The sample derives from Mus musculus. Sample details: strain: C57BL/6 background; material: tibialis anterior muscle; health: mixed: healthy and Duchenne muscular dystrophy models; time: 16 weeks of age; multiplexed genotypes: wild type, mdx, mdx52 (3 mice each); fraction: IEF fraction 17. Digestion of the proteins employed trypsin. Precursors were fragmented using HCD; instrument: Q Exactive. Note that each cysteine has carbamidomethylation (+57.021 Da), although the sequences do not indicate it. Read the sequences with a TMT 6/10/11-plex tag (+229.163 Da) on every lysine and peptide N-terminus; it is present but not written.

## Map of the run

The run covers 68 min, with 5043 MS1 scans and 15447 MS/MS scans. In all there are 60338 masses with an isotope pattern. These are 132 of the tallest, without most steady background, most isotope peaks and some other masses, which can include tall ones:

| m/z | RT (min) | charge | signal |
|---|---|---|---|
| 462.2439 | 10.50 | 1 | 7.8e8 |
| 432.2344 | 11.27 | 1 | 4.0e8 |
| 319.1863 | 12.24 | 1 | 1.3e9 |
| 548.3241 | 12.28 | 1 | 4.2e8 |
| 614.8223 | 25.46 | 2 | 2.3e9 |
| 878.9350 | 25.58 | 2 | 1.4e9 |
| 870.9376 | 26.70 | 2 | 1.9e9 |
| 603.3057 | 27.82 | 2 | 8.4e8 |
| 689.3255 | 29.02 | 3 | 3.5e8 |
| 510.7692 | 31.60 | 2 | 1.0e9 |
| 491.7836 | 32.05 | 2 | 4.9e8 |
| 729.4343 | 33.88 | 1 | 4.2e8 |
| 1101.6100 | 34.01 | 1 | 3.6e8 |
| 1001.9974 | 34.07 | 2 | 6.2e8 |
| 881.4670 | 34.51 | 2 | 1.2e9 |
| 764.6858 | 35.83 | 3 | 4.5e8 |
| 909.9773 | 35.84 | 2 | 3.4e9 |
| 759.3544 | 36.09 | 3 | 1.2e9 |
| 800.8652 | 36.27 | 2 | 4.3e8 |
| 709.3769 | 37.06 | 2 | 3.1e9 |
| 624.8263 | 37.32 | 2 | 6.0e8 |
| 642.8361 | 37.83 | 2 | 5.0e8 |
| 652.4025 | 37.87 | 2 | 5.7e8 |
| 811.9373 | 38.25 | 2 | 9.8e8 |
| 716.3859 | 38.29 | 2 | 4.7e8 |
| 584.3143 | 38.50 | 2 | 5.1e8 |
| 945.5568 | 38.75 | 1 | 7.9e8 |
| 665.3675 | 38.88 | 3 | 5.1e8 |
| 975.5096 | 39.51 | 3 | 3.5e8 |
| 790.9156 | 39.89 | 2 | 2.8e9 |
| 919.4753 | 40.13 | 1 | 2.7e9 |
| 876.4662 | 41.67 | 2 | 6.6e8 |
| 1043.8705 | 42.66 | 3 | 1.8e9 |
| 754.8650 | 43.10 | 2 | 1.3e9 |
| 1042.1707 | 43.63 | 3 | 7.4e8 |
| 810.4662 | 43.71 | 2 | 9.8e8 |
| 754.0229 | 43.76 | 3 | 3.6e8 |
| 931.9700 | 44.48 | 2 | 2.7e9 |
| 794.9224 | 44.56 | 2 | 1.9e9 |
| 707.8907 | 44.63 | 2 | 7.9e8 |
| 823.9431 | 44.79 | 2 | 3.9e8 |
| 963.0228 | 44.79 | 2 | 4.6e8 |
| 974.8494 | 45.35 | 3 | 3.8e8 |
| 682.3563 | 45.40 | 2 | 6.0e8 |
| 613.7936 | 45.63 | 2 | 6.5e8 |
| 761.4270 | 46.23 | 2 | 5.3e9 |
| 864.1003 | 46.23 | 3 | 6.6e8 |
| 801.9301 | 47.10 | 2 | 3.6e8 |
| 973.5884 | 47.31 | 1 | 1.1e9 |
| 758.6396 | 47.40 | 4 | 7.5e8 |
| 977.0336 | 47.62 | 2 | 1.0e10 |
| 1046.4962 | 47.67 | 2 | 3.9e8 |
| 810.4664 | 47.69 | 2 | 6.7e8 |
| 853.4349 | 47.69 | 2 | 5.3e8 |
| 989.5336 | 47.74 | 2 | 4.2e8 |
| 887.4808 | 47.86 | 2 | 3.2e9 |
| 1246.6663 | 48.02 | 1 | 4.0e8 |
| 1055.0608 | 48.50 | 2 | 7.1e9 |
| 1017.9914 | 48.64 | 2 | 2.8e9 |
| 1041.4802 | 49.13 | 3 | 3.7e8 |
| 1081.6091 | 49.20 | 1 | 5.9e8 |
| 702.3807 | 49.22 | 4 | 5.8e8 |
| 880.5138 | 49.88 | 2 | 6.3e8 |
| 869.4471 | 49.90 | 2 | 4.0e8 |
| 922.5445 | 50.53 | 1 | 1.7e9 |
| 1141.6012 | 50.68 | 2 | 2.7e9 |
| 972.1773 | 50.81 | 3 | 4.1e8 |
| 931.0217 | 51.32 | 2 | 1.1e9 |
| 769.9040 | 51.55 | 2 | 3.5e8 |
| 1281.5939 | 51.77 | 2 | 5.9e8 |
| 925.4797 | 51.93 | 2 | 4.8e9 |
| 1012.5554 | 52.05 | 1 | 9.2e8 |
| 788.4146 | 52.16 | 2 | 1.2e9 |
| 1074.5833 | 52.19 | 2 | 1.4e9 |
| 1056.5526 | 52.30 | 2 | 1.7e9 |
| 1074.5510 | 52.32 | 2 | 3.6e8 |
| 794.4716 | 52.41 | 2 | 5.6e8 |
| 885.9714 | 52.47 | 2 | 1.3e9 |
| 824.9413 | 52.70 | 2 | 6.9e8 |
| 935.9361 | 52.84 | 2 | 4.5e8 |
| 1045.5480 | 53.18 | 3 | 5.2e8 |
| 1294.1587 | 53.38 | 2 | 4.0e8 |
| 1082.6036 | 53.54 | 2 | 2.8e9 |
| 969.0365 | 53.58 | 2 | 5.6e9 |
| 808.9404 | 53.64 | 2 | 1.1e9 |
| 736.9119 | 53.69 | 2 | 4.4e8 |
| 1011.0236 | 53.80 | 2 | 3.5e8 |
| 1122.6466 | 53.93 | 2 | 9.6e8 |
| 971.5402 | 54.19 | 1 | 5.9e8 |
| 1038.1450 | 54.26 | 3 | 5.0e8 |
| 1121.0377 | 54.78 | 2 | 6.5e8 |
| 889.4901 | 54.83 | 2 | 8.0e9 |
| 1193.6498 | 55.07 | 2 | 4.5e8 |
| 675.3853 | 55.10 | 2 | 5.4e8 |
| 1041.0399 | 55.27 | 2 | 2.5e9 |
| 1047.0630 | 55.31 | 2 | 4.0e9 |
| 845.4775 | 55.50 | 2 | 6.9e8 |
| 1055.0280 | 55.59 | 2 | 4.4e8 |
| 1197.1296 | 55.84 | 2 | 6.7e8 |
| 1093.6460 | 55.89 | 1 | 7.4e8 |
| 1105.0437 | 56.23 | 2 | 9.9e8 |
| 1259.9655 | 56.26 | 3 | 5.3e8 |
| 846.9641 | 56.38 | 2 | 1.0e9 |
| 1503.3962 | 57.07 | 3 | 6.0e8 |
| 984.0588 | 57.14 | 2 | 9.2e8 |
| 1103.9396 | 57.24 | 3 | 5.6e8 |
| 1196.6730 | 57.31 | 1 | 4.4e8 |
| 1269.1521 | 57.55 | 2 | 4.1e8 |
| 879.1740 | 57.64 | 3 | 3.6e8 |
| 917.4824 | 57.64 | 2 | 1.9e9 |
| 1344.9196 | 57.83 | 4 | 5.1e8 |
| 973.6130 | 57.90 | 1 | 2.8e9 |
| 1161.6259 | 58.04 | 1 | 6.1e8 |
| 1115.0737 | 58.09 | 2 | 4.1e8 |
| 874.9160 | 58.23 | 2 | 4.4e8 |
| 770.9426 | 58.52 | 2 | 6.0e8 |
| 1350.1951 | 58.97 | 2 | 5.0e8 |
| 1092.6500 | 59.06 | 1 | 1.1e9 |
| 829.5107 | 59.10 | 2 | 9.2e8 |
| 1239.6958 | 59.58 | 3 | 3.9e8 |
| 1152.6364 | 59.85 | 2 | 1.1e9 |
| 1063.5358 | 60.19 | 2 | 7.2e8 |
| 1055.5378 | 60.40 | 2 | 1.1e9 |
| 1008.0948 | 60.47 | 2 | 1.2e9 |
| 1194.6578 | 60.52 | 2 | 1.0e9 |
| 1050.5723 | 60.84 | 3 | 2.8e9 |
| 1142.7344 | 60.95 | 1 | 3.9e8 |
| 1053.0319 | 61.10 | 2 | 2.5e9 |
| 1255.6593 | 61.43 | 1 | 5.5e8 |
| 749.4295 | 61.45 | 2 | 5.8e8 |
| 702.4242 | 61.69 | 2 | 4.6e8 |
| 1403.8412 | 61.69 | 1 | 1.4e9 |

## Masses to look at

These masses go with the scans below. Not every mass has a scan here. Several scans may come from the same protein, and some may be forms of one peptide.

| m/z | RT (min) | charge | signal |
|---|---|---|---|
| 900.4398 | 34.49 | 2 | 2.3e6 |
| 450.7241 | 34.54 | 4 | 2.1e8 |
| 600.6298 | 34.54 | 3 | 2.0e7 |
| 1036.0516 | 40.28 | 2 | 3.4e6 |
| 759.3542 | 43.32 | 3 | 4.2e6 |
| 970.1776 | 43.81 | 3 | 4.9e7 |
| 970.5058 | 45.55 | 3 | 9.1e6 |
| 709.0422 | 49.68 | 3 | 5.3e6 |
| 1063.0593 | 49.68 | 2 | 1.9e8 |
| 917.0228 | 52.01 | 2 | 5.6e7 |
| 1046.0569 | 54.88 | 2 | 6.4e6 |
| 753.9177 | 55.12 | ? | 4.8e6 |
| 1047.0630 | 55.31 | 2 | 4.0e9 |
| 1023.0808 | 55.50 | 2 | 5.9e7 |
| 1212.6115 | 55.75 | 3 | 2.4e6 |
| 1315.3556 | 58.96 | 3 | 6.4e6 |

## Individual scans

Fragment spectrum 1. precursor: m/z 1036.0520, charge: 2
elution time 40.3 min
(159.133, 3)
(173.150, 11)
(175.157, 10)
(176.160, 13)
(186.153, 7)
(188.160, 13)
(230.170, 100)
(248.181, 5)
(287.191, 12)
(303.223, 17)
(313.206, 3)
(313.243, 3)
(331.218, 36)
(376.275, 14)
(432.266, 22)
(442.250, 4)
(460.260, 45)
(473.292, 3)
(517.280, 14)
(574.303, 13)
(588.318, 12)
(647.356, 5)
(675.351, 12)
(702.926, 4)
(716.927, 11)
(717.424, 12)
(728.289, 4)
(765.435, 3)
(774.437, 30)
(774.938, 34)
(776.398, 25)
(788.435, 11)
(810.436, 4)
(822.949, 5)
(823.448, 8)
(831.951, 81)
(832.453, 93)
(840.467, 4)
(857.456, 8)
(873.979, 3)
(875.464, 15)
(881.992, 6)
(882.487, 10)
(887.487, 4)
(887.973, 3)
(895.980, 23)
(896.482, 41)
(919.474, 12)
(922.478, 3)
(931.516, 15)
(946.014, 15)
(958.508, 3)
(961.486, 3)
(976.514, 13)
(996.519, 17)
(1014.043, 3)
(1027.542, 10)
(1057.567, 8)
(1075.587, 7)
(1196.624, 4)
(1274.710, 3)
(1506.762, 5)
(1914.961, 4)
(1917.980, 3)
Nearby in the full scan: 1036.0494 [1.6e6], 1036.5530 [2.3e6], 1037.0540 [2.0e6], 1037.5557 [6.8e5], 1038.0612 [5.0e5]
Labelled peaks: y6 (996.519); y8 +TV (1196.624); b1 +T (331.218); b2 +E (460.260); b3 +G (517.280); b4 +G (574.303); b5 +T (675.351); b6 +T (776.398); b7 +V (875.464); b8 +T (976.514); b9 +V (1075.587); b10 2+ +K (716.927); b11 2+ +D (774.437); b12 2+ +D (831.951); b13 2+ +Q (895.980); b2-H2O (442.250); b7-H2O (857.456); b8-H2O (958.508); b9-H2O (1057.567); b11-H2O 2+ (765.435); b12-H2O 2+ (822.949); a1 (303.223); a2 (432.266); a5 (647.356); precursor-NH3 2+ (1027.542); KD internal (473.292); KDD internal (588.318); tag ion (230.170); b10 2+ isotope (717.424); b11 2+ isotope (774.938); b12-H2O 2+ isotope (823.448); b12 2+ isotope (832.453); b13 2+ isotope (896.482)
Match: TEGGTTVTVKDDQVY (confident)
Source protein: Myosin-1 (Myh1, Q5SX40)

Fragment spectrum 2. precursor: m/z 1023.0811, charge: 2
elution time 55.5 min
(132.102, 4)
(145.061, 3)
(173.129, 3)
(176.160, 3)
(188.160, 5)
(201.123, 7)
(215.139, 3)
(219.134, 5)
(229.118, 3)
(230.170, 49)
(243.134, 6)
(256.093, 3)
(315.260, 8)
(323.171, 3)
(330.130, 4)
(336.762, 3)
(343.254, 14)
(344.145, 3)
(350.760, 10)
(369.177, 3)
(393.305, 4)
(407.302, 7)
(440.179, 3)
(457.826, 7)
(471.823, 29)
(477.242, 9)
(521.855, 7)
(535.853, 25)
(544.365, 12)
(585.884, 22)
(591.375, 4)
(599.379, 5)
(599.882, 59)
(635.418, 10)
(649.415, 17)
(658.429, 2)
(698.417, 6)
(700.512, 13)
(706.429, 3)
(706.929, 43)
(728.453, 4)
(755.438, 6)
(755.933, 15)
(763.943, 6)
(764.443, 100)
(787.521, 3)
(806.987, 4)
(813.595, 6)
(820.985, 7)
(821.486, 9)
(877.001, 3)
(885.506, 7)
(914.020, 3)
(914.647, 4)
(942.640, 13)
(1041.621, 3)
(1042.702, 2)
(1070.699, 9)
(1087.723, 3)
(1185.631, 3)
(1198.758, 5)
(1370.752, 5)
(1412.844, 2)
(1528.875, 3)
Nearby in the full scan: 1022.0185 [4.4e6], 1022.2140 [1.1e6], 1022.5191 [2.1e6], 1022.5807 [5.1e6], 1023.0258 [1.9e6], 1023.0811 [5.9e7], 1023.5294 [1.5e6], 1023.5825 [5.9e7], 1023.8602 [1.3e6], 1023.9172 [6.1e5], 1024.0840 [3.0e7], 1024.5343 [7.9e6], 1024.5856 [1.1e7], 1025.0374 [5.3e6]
Labelled peaks: y1 +L (132.102); y2 +S (219.134); b1 +I (343.254); b2 +K (700.512); b3 +L (813.595); b4 +E (942.640); b5 +Q (1070.699); b6 +Q (1198.758); b7 2+ +V (649.415); b8 +D (1412.844); b8 2+ (706.929); b9 2+ +D (764.443); b10 2+ +L (820.985); b11 2+ +E (885.506); b12 2+ +G (914.020); y2-H2O (201.123); b8-NH3 2+ (698.417); b9-H2O 2+ (755.438); b9-NH3 2+ (755.933); b11-NH3 2+ (877.001); a1 (315.260); a4 (914.647); a5 (1042.702); GS internal (145.061); LE-CO internal (215.139); DL internal (229.118); LE internal (243.134); VDD internal (330.130); DDL internal (344.145); KLEQ internal (728.453); tag ion (230.170); b10 2+ isotope (821.486)
Match: IKLEQQVDDLEGSL (confident)
Source protein: Myosin-1 (Myh1, Q5SX40) (or a close relative)

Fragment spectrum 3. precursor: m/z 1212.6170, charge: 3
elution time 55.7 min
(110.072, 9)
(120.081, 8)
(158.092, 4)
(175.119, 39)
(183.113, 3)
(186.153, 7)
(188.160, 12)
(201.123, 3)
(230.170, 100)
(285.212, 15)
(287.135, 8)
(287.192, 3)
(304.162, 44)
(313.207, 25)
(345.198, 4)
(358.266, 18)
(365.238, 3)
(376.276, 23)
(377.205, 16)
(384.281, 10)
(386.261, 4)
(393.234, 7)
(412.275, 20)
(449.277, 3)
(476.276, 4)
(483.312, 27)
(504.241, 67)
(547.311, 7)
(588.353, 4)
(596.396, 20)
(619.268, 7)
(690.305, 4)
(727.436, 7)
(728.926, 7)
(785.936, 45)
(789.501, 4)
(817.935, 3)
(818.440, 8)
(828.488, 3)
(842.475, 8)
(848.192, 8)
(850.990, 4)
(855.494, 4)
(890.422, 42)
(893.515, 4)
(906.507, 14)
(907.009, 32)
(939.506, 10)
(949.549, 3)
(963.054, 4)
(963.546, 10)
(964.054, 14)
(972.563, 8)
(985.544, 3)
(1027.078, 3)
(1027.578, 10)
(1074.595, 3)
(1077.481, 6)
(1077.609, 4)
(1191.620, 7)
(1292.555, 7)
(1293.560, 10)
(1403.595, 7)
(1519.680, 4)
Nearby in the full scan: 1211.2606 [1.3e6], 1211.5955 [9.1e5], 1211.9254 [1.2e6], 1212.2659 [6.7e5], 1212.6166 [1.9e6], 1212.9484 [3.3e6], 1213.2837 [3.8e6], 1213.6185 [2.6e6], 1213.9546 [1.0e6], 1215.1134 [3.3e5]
Labelled peaks: y1 +R (175.119); y2 +E (304.162); y4 +AE (504.241); y5 +D (619.268); y6 +A (690.305); y8 +SL (890.422); y12 (1292.555); y14 +VQ (1519.680); b1 +M(ox) (377.205); b2 +V (476.276); b3 +A (547.311); b10 2+ (817.935); y1-NH3 (158.092); y2-NH3 (287.135); y13-NH3 (1403.595); b2-CH4SO (412.275); b3-CH4SO (483.312); b4-CH4SO (596.396); b5-CH4SO (727.436); b6-CH4SO (855.494); tag ion (230.170); y12 isotope (1293.560)
Match: M(ox)VALMQEKNDLQLQVQSEADSLADAEER (probable)
Source protein: Myosin-1 (Myh1, Q5SX40)

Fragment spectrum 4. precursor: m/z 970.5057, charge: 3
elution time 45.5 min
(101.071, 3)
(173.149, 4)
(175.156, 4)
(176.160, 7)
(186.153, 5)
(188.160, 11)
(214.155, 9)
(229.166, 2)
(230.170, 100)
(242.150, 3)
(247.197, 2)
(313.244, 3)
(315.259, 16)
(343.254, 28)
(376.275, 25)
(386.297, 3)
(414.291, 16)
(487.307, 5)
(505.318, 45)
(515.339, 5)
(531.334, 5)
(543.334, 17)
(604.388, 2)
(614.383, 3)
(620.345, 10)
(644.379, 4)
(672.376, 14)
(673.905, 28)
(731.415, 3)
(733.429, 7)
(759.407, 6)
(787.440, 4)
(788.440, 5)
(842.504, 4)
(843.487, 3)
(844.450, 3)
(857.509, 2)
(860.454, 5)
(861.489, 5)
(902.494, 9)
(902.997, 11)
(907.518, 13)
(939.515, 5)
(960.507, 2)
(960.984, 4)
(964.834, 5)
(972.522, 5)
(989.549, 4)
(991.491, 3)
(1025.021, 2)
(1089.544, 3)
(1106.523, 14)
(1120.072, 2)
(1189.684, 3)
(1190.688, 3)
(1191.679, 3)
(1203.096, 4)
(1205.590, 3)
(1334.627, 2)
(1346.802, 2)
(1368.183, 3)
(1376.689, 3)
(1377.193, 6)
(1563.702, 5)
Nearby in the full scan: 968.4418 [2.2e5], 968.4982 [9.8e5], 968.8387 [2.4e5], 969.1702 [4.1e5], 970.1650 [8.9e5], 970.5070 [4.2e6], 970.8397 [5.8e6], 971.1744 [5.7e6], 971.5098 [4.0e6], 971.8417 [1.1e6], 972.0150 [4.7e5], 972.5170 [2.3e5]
Labelled peaks: y1 +K (376.275); y2 +E (505.318); y3 +D (620.345); y4 +L (733.429); y5 +Q (861.489); y6 +Q (989.549); y7 +K (1346.802); y7 2+ (673.905); y8 2+ +D (731.415); y9 2+ +N (788.440); y11 2+ +VE (902.494); b1 +L (343.254); b2 +A (414.291); b3 +Q(deam) (543.334); b4 +E (672.376); b5 +S (759.407); b6 +T (860.454); b7 +M (991.491); b8 +D (1106.523); b9 +V (1205.590); b10 +E (1334.627); b12 +ND (1563.702); b13 2+ +K (960.984); b14 2+ +Q (1025.021); b17 2+ +QLD (1203.096); y2-H2O (487.307); y6-NH3 (972.522); a1 (315.259); a2 (386.297); a3 (515.339); a4 (644.379); precursor-NH3 3+ (964.834); QL-CO internal (214.155); QL internal (242.150); KQQ internal (614.383); Imm-Q (101.071); tag ion (230.170); y11 2+ isotope (902.997)
Match: LAQ(deam)ESTMDVENDKQQLDEK (confident)
Source protein: Myosin-1 (Myh1, Q5SX40)

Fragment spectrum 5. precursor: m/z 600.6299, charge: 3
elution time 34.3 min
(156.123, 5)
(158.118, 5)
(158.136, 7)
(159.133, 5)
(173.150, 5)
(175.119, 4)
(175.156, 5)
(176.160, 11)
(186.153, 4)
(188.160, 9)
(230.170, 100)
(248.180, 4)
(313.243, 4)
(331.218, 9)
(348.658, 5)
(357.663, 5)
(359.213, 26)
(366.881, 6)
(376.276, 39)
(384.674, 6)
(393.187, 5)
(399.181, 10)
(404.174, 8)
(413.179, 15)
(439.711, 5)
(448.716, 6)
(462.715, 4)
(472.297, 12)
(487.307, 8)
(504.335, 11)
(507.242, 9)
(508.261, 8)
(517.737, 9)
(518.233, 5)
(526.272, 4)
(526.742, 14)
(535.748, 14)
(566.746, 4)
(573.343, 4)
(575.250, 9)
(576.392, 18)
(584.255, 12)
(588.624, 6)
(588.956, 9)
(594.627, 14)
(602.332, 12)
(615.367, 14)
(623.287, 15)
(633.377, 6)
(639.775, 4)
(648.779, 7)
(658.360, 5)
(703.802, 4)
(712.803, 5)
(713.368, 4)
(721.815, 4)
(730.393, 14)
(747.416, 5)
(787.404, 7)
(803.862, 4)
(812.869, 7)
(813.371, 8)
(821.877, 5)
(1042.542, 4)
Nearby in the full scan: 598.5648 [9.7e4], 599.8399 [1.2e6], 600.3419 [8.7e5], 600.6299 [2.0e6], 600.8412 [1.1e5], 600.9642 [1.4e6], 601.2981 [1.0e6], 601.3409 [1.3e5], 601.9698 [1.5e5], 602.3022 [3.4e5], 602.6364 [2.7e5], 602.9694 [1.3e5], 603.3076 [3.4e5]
Labelled peaks: y1 +K (376.276); y2 +Q (504.335); y4 2+ +NE(ca) (393.187); y6 2+ +VE (507.242); b1 +E (359.213); b2 +L (472.297); b4 +EG (658.360); b5 +E (787.404); y2-NH3 (487.307); y4-NH3 2+ (384.674); a1 (331.218); a3 (573.343); precursor-H2O 3+ (594.627); tag ion (230.170)
Match: ELEGEVENEQK + a calcium ion in place of two protons (+37.947 Da) (site open) (probable)
Source protein: Myosin-1 (Myh1, Q5SX40) (or a close relative)

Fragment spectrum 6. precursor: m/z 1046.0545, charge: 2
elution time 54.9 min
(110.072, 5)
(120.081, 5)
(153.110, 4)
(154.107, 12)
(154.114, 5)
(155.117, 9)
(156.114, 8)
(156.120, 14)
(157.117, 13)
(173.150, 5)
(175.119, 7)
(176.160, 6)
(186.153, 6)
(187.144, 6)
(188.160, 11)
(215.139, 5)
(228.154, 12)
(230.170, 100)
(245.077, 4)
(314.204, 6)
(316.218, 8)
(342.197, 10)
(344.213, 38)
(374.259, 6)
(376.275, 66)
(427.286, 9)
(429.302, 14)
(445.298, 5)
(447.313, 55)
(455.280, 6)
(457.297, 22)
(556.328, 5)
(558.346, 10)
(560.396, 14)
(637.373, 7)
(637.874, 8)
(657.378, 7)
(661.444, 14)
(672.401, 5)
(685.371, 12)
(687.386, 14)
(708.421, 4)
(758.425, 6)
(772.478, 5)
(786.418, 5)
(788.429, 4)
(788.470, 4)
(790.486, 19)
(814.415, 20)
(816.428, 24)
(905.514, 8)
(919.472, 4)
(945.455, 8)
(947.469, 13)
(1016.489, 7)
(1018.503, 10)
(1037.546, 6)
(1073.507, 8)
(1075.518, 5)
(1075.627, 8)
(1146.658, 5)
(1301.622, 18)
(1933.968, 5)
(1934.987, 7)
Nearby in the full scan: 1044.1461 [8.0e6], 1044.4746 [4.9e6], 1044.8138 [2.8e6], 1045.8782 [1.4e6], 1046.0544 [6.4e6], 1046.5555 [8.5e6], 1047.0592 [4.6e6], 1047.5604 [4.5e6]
Labelled peaks: y1 +K (376.275); y2 +A (447.313); y3 +I (560.396); y4 +T (661.444); y5 +E (790.486); y6 +D (905.514); y8 +GL (1075.627); y9 +A (1146.658); b1 +N (344.213); b2 +L (457.297); b3 +T (558.346); b4 +E (687.386); b6 +E(-h2o)M(ox) (945.455); b7 +A (1016.489); b8 +G (1073.507); b10 +LD (1301.622); y5-H2O (772.478); a1 (316.218); a2 (429.302); precursor-NH3 2+ (1037.546); LT-CO internal (187.144); LT internal (215.139); DE internal (245.077); tag ion (230.170)
Match: NLTEE(-h2o)M(ox)AGLDETIAK (probable)
Source protein: Myosin-1 (Myh1, Q5SX40) (or a close relative)

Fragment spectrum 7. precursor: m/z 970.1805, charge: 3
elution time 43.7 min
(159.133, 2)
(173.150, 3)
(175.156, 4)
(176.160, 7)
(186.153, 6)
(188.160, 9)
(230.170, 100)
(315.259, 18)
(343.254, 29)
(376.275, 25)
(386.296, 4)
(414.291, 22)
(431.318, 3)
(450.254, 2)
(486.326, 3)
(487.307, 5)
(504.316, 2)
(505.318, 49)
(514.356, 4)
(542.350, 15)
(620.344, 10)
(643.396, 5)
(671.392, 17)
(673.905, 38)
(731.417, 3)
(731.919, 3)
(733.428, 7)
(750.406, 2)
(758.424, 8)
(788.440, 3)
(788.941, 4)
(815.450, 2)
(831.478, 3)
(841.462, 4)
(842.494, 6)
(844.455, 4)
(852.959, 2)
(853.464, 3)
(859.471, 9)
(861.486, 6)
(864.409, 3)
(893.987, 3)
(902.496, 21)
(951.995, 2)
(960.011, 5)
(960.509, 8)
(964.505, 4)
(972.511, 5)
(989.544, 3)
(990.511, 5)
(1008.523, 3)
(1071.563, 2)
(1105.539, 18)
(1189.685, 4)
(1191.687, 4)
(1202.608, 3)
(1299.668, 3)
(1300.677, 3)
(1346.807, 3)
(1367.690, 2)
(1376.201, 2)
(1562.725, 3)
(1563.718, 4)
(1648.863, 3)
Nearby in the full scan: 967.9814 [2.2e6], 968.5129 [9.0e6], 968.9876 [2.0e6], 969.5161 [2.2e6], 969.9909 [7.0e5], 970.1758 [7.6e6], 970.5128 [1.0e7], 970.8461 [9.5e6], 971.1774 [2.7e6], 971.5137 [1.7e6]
Compared with scan 4, the neutral mass is about 0.98 Da lighter. Recurring here: that scan's y4, y5, y6, y7, y7 2+, y8 2+, y9 2+ and y11 2+. Moved by the same mass: that scan's b3 to 542.350, b4 to 671.392, b5 to 758.424, b6 to 859.471, b7 to 990.511.
Labelled peaks: y1 +K (376.275); y2 +E (505.318); y3 +D (620.344); y4 +L (733.428); y5 +Q (861.486); y6 +Q (989.544); y7 +K (1346.807); y7 2+ (673.905); y8 2+ +D (731.417); y9 2+ +N (788.440); y10 2+ +E (852.959); y11 2+ +V (902.496); y12 2+ +D (960.011); b1 +L (343.254); b2 +A (414.291); b3 +Q (542.350); b4 +E (671.392); b5 +S (758.424); b6 +T (859.471); b7 +M (990.511); b8 +D (1105.539); b12 (1562.725); b17 2+ (1202.608); y2-H2O (487.307); y5-NH3 (844.455); y11-NH3 2+ (893.987); b6-H2O (841.462); a1 (315.259); a2 (386.296); a3 (514.356); a4 (643.396); a6 (831.478); precursor-NH3 3+ (964.505); KQ internal (486.326); tag ion (230.170); y8 2+ isotope (731.919); y9 2+ isotope (788.941); y10 2+ isotope (853.464); y12 2+ isotope (960.509); b12 isotope (1563.718)
Match: LAQESTMDVENDKQQLDEK (confident)
Source protein: Myosin-1 (Myh1, Q5SX40)

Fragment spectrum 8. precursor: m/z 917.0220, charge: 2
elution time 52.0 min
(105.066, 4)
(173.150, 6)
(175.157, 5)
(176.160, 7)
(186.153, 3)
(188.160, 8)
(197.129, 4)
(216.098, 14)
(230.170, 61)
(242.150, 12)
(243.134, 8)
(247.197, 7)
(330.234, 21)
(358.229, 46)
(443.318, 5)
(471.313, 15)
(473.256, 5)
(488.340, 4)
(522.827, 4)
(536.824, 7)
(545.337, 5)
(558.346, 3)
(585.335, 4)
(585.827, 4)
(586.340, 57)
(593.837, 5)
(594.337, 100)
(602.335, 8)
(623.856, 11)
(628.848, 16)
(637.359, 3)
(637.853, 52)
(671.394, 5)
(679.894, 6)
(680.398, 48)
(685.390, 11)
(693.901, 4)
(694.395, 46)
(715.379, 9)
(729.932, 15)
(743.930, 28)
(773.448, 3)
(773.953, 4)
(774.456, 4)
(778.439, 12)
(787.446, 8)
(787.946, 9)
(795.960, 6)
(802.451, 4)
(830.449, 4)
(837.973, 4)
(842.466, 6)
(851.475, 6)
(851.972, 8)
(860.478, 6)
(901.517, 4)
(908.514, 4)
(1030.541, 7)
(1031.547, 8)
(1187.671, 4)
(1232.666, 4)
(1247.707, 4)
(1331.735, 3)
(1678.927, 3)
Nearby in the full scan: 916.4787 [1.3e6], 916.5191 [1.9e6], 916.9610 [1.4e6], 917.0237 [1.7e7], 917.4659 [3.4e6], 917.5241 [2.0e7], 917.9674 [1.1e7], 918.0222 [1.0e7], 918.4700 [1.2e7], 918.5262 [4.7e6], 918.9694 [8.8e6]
Labelled peaks: y9 (1247.707); b1 +Q (358.229); b2 +L (471.313); b3 +D (586.340); b4 +E (715.379); b6 +KD (1187.671); b6 2+ (594.337); b7 2+ +S (637.853); b8 2+ +L (694.395); b9 2+ +V (743.930); b10 2+ +S (787.446); b11 2+ +Q (851.475); y2-H2O (242.150); y2-NH3 (243.134); b6-H2O 2+ (585.335); b6-NH3 2+ (585.827); b7-H2O 2+ (628.848); b8-H2O 2+ (685.390); b10-H2O 2+ (778.439); b11-H2O 2+ (842.466); a1 (330.234); a2 (443.318); a3 (558.346); precursor-NH3 2+ (908.514); SQ internal (216.098); DEK internal (602.335); tag ion (230.170); b10 2+ isotope (787.946); b11 2+ isotope (851.972)
Match: QLDEKDSLVSQL (confident)
Source protein: Myosin-1 (Myh1, Q5SX40)

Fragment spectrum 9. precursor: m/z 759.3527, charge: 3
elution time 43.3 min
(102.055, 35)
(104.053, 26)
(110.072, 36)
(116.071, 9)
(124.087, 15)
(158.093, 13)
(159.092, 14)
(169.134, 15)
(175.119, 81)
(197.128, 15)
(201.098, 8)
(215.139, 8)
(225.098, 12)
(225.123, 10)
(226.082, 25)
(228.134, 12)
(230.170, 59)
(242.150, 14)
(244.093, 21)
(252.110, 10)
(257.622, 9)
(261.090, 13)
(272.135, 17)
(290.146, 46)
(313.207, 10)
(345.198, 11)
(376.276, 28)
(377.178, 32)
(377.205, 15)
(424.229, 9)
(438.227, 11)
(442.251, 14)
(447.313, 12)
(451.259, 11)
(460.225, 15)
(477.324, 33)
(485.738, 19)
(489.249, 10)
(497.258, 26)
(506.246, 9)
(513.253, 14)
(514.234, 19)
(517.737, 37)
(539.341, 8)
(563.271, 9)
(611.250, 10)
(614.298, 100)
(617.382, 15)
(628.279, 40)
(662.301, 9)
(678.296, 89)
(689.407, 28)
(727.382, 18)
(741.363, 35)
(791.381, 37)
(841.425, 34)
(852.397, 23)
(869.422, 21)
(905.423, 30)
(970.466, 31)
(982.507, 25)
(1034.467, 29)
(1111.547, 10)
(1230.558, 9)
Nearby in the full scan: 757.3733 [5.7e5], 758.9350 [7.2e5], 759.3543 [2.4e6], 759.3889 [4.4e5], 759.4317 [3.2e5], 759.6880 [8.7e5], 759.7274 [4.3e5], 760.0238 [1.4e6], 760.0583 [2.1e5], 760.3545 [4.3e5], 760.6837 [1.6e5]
Labelled peaks: y1 +R (175.119); y2 +N(deam) (290.146); y3 +S (377.178); y4 +H (514.234); y4 2+ (257.622); y5 +N (628.279); y6 +L (741.363); y7 +Q (869.422); y8 +I (982.507); y9 +E (1111.547); b1 +M(ox) (377.205); b2 +E (506.246); b3 +G (563.271); b4 +D (678.296); b5 +L (791.381); b6 +N (905.423); b7 +E (1034.467); y1-NH3 (158.093); y2-H2O (272.135); y5-NH3 (611.250); y7-NH3 (852.397); b2-CH4SO (442.251); b4-CH4SO (614.298); b5-CH4SO (727.382); b6-CH4SO (841.425); b7-CH4SO (970.466); b9-CH4SO (1230.558); HS internal (225.098); NE-H2O internal (226.082); LN internal (228.134); IQ internal (242.150); NE internal (244.093); NH internal (252.110); EM internal (261.090); Imm-E (102.055); Imm-M (104.053); Imm-H (110.072); tag ion (230.170)
Match: M(ox)EGDLNEMEIQLNHSN(deam)R (confident)
Source protein: Myosin-1 (Myh1, Q5SX40) (or a close relative)

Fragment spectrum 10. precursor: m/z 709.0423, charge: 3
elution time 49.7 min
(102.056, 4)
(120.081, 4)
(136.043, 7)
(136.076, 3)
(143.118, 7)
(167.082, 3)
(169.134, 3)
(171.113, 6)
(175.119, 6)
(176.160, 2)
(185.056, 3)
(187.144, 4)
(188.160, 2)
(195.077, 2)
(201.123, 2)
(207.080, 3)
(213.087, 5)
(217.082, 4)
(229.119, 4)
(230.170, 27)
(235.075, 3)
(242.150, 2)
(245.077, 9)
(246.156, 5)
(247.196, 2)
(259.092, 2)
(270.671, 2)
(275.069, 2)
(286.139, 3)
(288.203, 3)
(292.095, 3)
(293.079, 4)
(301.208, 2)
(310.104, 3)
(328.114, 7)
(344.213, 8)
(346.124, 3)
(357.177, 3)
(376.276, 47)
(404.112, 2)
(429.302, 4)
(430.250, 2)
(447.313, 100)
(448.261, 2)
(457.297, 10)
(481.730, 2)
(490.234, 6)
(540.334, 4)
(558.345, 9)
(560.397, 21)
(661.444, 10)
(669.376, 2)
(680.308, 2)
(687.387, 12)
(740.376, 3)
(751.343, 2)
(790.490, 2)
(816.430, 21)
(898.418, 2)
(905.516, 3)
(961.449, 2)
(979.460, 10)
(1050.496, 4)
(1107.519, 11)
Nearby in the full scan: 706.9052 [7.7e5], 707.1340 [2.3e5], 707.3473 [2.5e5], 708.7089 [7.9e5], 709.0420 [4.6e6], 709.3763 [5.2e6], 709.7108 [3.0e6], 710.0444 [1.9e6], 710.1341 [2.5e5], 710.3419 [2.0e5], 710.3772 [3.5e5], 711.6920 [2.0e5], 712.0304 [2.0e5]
Against scan 6, this peptide measures about 34.01 Da heavier. The peaks in common include scan 6's b3, b4, y1, y2, y3, y4, y5 and y6. Moved by the same mass: that scan's b6 to 979.460, b7 to 1050.496, b8 to 1107.519.
Labelled peaks: y1 +K (376.276); y2 +A (447.313); y3 +I (560.397); y4 +T (661.444); y5 +E (790.490); y6 +D (905.516); b1 +N (344.213); b2 +L (457.297); b3 +T (558.345); b4 +E (687.387); b5 +E (816.430); b6 +M(diox) (979.460); b7 +A (1050.496); b8 +G (1107.519); b3-H2O (540.334); b4-H2O (669.376); b6-H2O (961.449); a2 (429.302); GL-CO internal (143.118); GL internal (171.113); LD-CO internal (201.123); M(diox)A-CO internal (207.080); DE-CO internal (217.082); LD internal (229.119); M(diox)A internal (235.075); AGL internal (242.150); DE internal (245.077); EE internal (259.092); EM(diox)-H2O internal (275.069); GLD internal (286.139); M(diox)AG internal (292.095); EM(diox) internal (293.079); DET-H2O internal (328.114); DET internal (346.124); AGLD internal (357.177); Imm-E (102.056); tag ion (230.170)
Match: NLTEEM(diox)AGLDETIAK (probable)
Source protein: Myosin-1 (Myh1, Q5SX40) (or a close relative)

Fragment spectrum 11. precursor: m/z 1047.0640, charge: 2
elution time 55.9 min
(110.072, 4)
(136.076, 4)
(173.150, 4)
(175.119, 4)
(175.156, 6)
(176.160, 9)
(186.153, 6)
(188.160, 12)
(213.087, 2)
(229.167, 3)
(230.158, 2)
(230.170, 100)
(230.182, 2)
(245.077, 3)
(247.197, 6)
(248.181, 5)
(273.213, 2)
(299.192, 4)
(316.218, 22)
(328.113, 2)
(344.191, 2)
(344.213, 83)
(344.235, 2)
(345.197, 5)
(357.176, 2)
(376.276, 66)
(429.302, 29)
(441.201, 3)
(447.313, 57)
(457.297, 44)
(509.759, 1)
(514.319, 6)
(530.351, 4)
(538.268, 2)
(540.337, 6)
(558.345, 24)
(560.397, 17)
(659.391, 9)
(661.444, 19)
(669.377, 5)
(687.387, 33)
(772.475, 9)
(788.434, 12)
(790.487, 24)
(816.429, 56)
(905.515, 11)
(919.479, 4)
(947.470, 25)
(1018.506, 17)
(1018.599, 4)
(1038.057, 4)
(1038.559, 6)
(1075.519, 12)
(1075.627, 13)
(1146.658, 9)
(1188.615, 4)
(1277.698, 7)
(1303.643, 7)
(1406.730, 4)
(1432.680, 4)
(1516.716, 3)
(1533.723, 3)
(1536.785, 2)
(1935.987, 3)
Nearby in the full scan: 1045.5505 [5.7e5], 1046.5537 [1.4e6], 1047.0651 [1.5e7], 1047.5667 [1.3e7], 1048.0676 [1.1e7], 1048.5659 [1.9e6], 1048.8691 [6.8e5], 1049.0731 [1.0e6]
Compared with scan 10, this peptide measures about 31.99 Da lighter. The peaks in common include scan 10's b4, b5, y1, y2, y3, y4, y5 and y6. Moved by the same mass: scan 10's b6 to 947.470, b7 to 1018.506.
Labelled peaks: y1 +K (376.276); y2 +A (447.313); y3 +I (560.397); y4 +T (661.444); y5 +E (790.487); y6 +D (905.515); y7 +L (1018.599); y8 +G (1075.627); y9 +A (1146.658); y10 +M (1277.698); y11 +E (1406.730); b1 +N (344.213); b2 +L (457.297); b3 +T (558.345); b4 +E (687.387); b5 +E (816.429); b6 +M (947.470); b7 +A (1018.506); b9 +GL (1188.615); b10 +D (1303.643); b11 +E (1432.680); b12 +T (1533.723); y5-H2O (772.475); b3-H2O (540.337); b4-H2O (669.377); b12-NH3 (1516.716); a1 (316.218); a2 (429.302); a3 (530.351); a4 (659.391); a5 (788.434); a6 (919.479); precursor-H2O 2+ (1038.057); precursor-NH3 2+ (1038.559); DE internal (245.077); AGLD internal (357.176); tag ion (230.170)
Match: NLTEEMAGLDETIAK (confident)
Source protein: Myosin-1 (Myh1, Q5SX40) (or a close relative)

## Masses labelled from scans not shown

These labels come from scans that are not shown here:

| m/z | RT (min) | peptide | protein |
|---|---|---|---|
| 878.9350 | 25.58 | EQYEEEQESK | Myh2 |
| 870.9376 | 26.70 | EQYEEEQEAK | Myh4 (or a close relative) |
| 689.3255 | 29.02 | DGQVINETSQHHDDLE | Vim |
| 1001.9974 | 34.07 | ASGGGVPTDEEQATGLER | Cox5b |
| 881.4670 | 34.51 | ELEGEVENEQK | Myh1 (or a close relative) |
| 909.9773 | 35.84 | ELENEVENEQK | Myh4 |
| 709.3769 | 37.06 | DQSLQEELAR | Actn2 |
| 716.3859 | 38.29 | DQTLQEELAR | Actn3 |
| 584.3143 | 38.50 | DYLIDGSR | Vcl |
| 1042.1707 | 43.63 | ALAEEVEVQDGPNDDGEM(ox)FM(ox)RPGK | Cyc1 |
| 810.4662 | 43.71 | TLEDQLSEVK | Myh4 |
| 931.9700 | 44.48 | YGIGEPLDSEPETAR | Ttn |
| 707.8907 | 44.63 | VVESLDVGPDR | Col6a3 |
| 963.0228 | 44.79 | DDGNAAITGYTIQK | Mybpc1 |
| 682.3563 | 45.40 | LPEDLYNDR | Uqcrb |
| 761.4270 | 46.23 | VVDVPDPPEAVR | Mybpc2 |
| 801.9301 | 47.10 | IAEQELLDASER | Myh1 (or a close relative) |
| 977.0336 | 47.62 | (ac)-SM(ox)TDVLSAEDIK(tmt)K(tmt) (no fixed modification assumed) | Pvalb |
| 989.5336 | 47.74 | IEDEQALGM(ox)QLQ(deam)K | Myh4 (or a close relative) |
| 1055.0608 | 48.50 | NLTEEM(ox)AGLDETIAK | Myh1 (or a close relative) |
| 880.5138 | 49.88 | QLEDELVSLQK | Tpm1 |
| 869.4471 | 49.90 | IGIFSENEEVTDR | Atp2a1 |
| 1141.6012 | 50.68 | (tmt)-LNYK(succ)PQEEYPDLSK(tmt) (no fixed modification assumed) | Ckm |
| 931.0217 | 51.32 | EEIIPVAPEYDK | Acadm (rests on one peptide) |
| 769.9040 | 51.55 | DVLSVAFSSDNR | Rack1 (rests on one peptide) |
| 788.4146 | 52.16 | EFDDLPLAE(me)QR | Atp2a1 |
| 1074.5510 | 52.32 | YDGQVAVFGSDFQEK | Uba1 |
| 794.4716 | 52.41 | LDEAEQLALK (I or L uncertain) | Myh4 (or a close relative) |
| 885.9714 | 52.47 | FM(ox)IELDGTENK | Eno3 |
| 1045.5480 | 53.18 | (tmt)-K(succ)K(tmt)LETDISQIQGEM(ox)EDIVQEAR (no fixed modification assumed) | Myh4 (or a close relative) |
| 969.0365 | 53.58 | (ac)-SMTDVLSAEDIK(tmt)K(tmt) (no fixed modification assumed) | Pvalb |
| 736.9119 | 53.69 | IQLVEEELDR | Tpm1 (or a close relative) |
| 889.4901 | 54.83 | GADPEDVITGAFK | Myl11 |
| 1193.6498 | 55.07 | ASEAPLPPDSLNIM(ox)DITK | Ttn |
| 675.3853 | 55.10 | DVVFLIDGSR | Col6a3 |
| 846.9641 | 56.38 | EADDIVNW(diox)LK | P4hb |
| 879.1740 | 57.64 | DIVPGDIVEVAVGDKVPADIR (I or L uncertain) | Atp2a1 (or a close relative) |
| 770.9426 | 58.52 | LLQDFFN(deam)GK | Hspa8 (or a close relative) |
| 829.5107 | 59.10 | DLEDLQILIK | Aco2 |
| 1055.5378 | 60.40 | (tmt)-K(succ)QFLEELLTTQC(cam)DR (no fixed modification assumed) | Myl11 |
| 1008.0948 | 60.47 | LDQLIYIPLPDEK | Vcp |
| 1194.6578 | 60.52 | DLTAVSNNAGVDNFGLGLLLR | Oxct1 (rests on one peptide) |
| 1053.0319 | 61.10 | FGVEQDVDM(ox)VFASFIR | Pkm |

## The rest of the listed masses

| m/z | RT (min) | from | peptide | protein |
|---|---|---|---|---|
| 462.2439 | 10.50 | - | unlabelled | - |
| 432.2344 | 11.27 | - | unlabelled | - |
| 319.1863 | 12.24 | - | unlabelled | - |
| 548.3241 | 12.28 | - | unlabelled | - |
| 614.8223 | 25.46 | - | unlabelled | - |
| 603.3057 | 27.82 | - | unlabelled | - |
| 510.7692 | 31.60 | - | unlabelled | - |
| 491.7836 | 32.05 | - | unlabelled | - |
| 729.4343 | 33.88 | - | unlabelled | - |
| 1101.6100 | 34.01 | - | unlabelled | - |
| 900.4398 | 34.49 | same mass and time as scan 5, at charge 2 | ELEGEVENEQK with a calcium ion in place of two protons (+37.947 Da); the site is not settled | Myh1 (or a close relative) |
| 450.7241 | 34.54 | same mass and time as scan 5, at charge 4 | ELEGEVENEQK with a calcium ion in place of two protons (+37.947 Da) (unlocalised) | Myh1 (or a close relative) |
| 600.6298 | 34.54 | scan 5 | ELEGEVENEQK with a calcium ion in place of two protons (+37.947 Da) (unlocalised) | Myh1 (or a close relative) |
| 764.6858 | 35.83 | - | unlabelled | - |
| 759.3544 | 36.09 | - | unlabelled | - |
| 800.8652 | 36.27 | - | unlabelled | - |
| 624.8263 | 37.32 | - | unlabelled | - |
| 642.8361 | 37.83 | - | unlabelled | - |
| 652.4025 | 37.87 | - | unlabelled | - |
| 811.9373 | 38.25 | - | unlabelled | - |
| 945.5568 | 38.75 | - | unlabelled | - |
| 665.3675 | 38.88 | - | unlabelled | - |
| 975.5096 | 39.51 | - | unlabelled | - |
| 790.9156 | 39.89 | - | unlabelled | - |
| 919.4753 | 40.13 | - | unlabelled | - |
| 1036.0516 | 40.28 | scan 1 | TEGGTTVTVKDDQVY | Myh1 |
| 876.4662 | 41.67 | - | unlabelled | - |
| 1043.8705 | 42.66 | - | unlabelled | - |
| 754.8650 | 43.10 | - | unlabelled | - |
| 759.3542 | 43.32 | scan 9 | M(ox)EGDLNEMEIQLNHSN(deam)R | Myh1 (or a close relative) |
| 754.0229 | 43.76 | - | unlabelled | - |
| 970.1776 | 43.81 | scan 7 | LAQESTMDVENDKQQLDEK | Myh1 |
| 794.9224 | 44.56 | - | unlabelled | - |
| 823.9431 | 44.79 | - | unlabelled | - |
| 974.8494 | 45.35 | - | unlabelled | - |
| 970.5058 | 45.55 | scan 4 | LAQ(deam)ESTMDVENDKQQLDEK | Myh1 |
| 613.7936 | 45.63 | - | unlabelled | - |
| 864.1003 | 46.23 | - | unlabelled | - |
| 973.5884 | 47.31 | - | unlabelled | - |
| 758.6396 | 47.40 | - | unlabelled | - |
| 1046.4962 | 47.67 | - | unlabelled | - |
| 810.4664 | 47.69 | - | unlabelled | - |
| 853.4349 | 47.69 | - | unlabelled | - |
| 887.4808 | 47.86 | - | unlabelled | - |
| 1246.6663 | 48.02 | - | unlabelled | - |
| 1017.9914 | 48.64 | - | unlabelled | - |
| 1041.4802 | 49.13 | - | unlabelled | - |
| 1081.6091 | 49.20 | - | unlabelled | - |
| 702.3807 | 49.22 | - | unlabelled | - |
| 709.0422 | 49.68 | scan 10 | NLTEEM(diox)AGLDETIAK | Myh1 (or a close relative) |
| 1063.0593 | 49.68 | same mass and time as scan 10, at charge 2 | NLTEEM(diox)AGLDETIAK | Myh1 (or a close relative) |
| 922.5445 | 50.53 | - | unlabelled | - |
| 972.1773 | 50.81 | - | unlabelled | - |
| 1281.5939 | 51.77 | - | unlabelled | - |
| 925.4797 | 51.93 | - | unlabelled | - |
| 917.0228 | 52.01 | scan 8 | QLDEKDSLVSQL | Myh1 |
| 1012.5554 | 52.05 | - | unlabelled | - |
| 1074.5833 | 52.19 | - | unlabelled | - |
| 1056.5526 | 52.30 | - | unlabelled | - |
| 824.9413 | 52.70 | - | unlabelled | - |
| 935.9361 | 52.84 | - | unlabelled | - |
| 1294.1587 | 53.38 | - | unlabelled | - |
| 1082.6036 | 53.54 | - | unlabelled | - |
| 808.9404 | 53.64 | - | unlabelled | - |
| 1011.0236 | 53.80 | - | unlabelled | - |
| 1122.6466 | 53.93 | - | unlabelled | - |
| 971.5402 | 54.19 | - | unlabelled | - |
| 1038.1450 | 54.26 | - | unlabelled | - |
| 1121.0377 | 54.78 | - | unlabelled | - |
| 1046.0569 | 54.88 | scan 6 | NLTEE(-h2o)M(ox)AGLDETIAK | Myh1 (or a close relative) |
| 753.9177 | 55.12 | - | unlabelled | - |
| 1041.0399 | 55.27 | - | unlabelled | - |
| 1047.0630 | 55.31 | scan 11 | NLTEEMAGLDETIAK | Myh1 (or a close relative) |
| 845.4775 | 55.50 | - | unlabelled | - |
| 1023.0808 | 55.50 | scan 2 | IKLEQQVDDLEGSL | Myh1 (or a close relative) |
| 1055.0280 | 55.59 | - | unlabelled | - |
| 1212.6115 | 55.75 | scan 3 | M(ox)VALMQEKNDLQLQVQSEADSLADAEER | Myh1 |
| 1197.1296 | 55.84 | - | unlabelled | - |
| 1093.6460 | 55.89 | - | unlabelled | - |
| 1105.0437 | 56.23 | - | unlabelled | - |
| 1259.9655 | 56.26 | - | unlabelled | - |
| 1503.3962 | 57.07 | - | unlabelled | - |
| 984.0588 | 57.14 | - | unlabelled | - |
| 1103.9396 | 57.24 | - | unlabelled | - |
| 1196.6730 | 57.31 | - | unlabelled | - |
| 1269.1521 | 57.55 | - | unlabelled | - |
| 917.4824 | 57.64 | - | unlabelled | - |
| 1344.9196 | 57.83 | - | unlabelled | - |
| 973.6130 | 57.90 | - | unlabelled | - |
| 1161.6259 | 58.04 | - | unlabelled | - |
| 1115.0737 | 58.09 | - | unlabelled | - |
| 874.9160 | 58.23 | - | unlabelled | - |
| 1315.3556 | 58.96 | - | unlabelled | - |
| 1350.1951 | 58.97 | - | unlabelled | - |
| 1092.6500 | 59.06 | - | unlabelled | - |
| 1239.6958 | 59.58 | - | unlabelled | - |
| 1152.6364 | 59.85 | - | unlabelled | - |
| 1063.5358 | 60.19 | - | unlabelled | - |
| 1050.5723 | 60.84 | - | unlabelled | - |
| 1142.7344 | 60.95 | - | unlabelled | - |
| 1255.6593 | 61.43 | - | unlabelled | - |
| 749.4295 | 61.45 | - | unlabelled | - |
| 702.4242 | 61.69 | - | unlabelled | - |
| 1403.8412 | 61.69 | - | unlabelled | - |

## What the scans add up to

- Scans 1, 2, 3, 4, 5, 6, 7, 8, 9, 10 and 11: 8 peptides of Myosin-1 (Myh1, Q5SX40). These scans cover residues 64-78, 884-911, 984-998, 1032-1045, 1068-1086, 1297-1308, 1625-1641 and 1828-1838 of its 1942 residues. 4 of the peptides could also come from a close relative.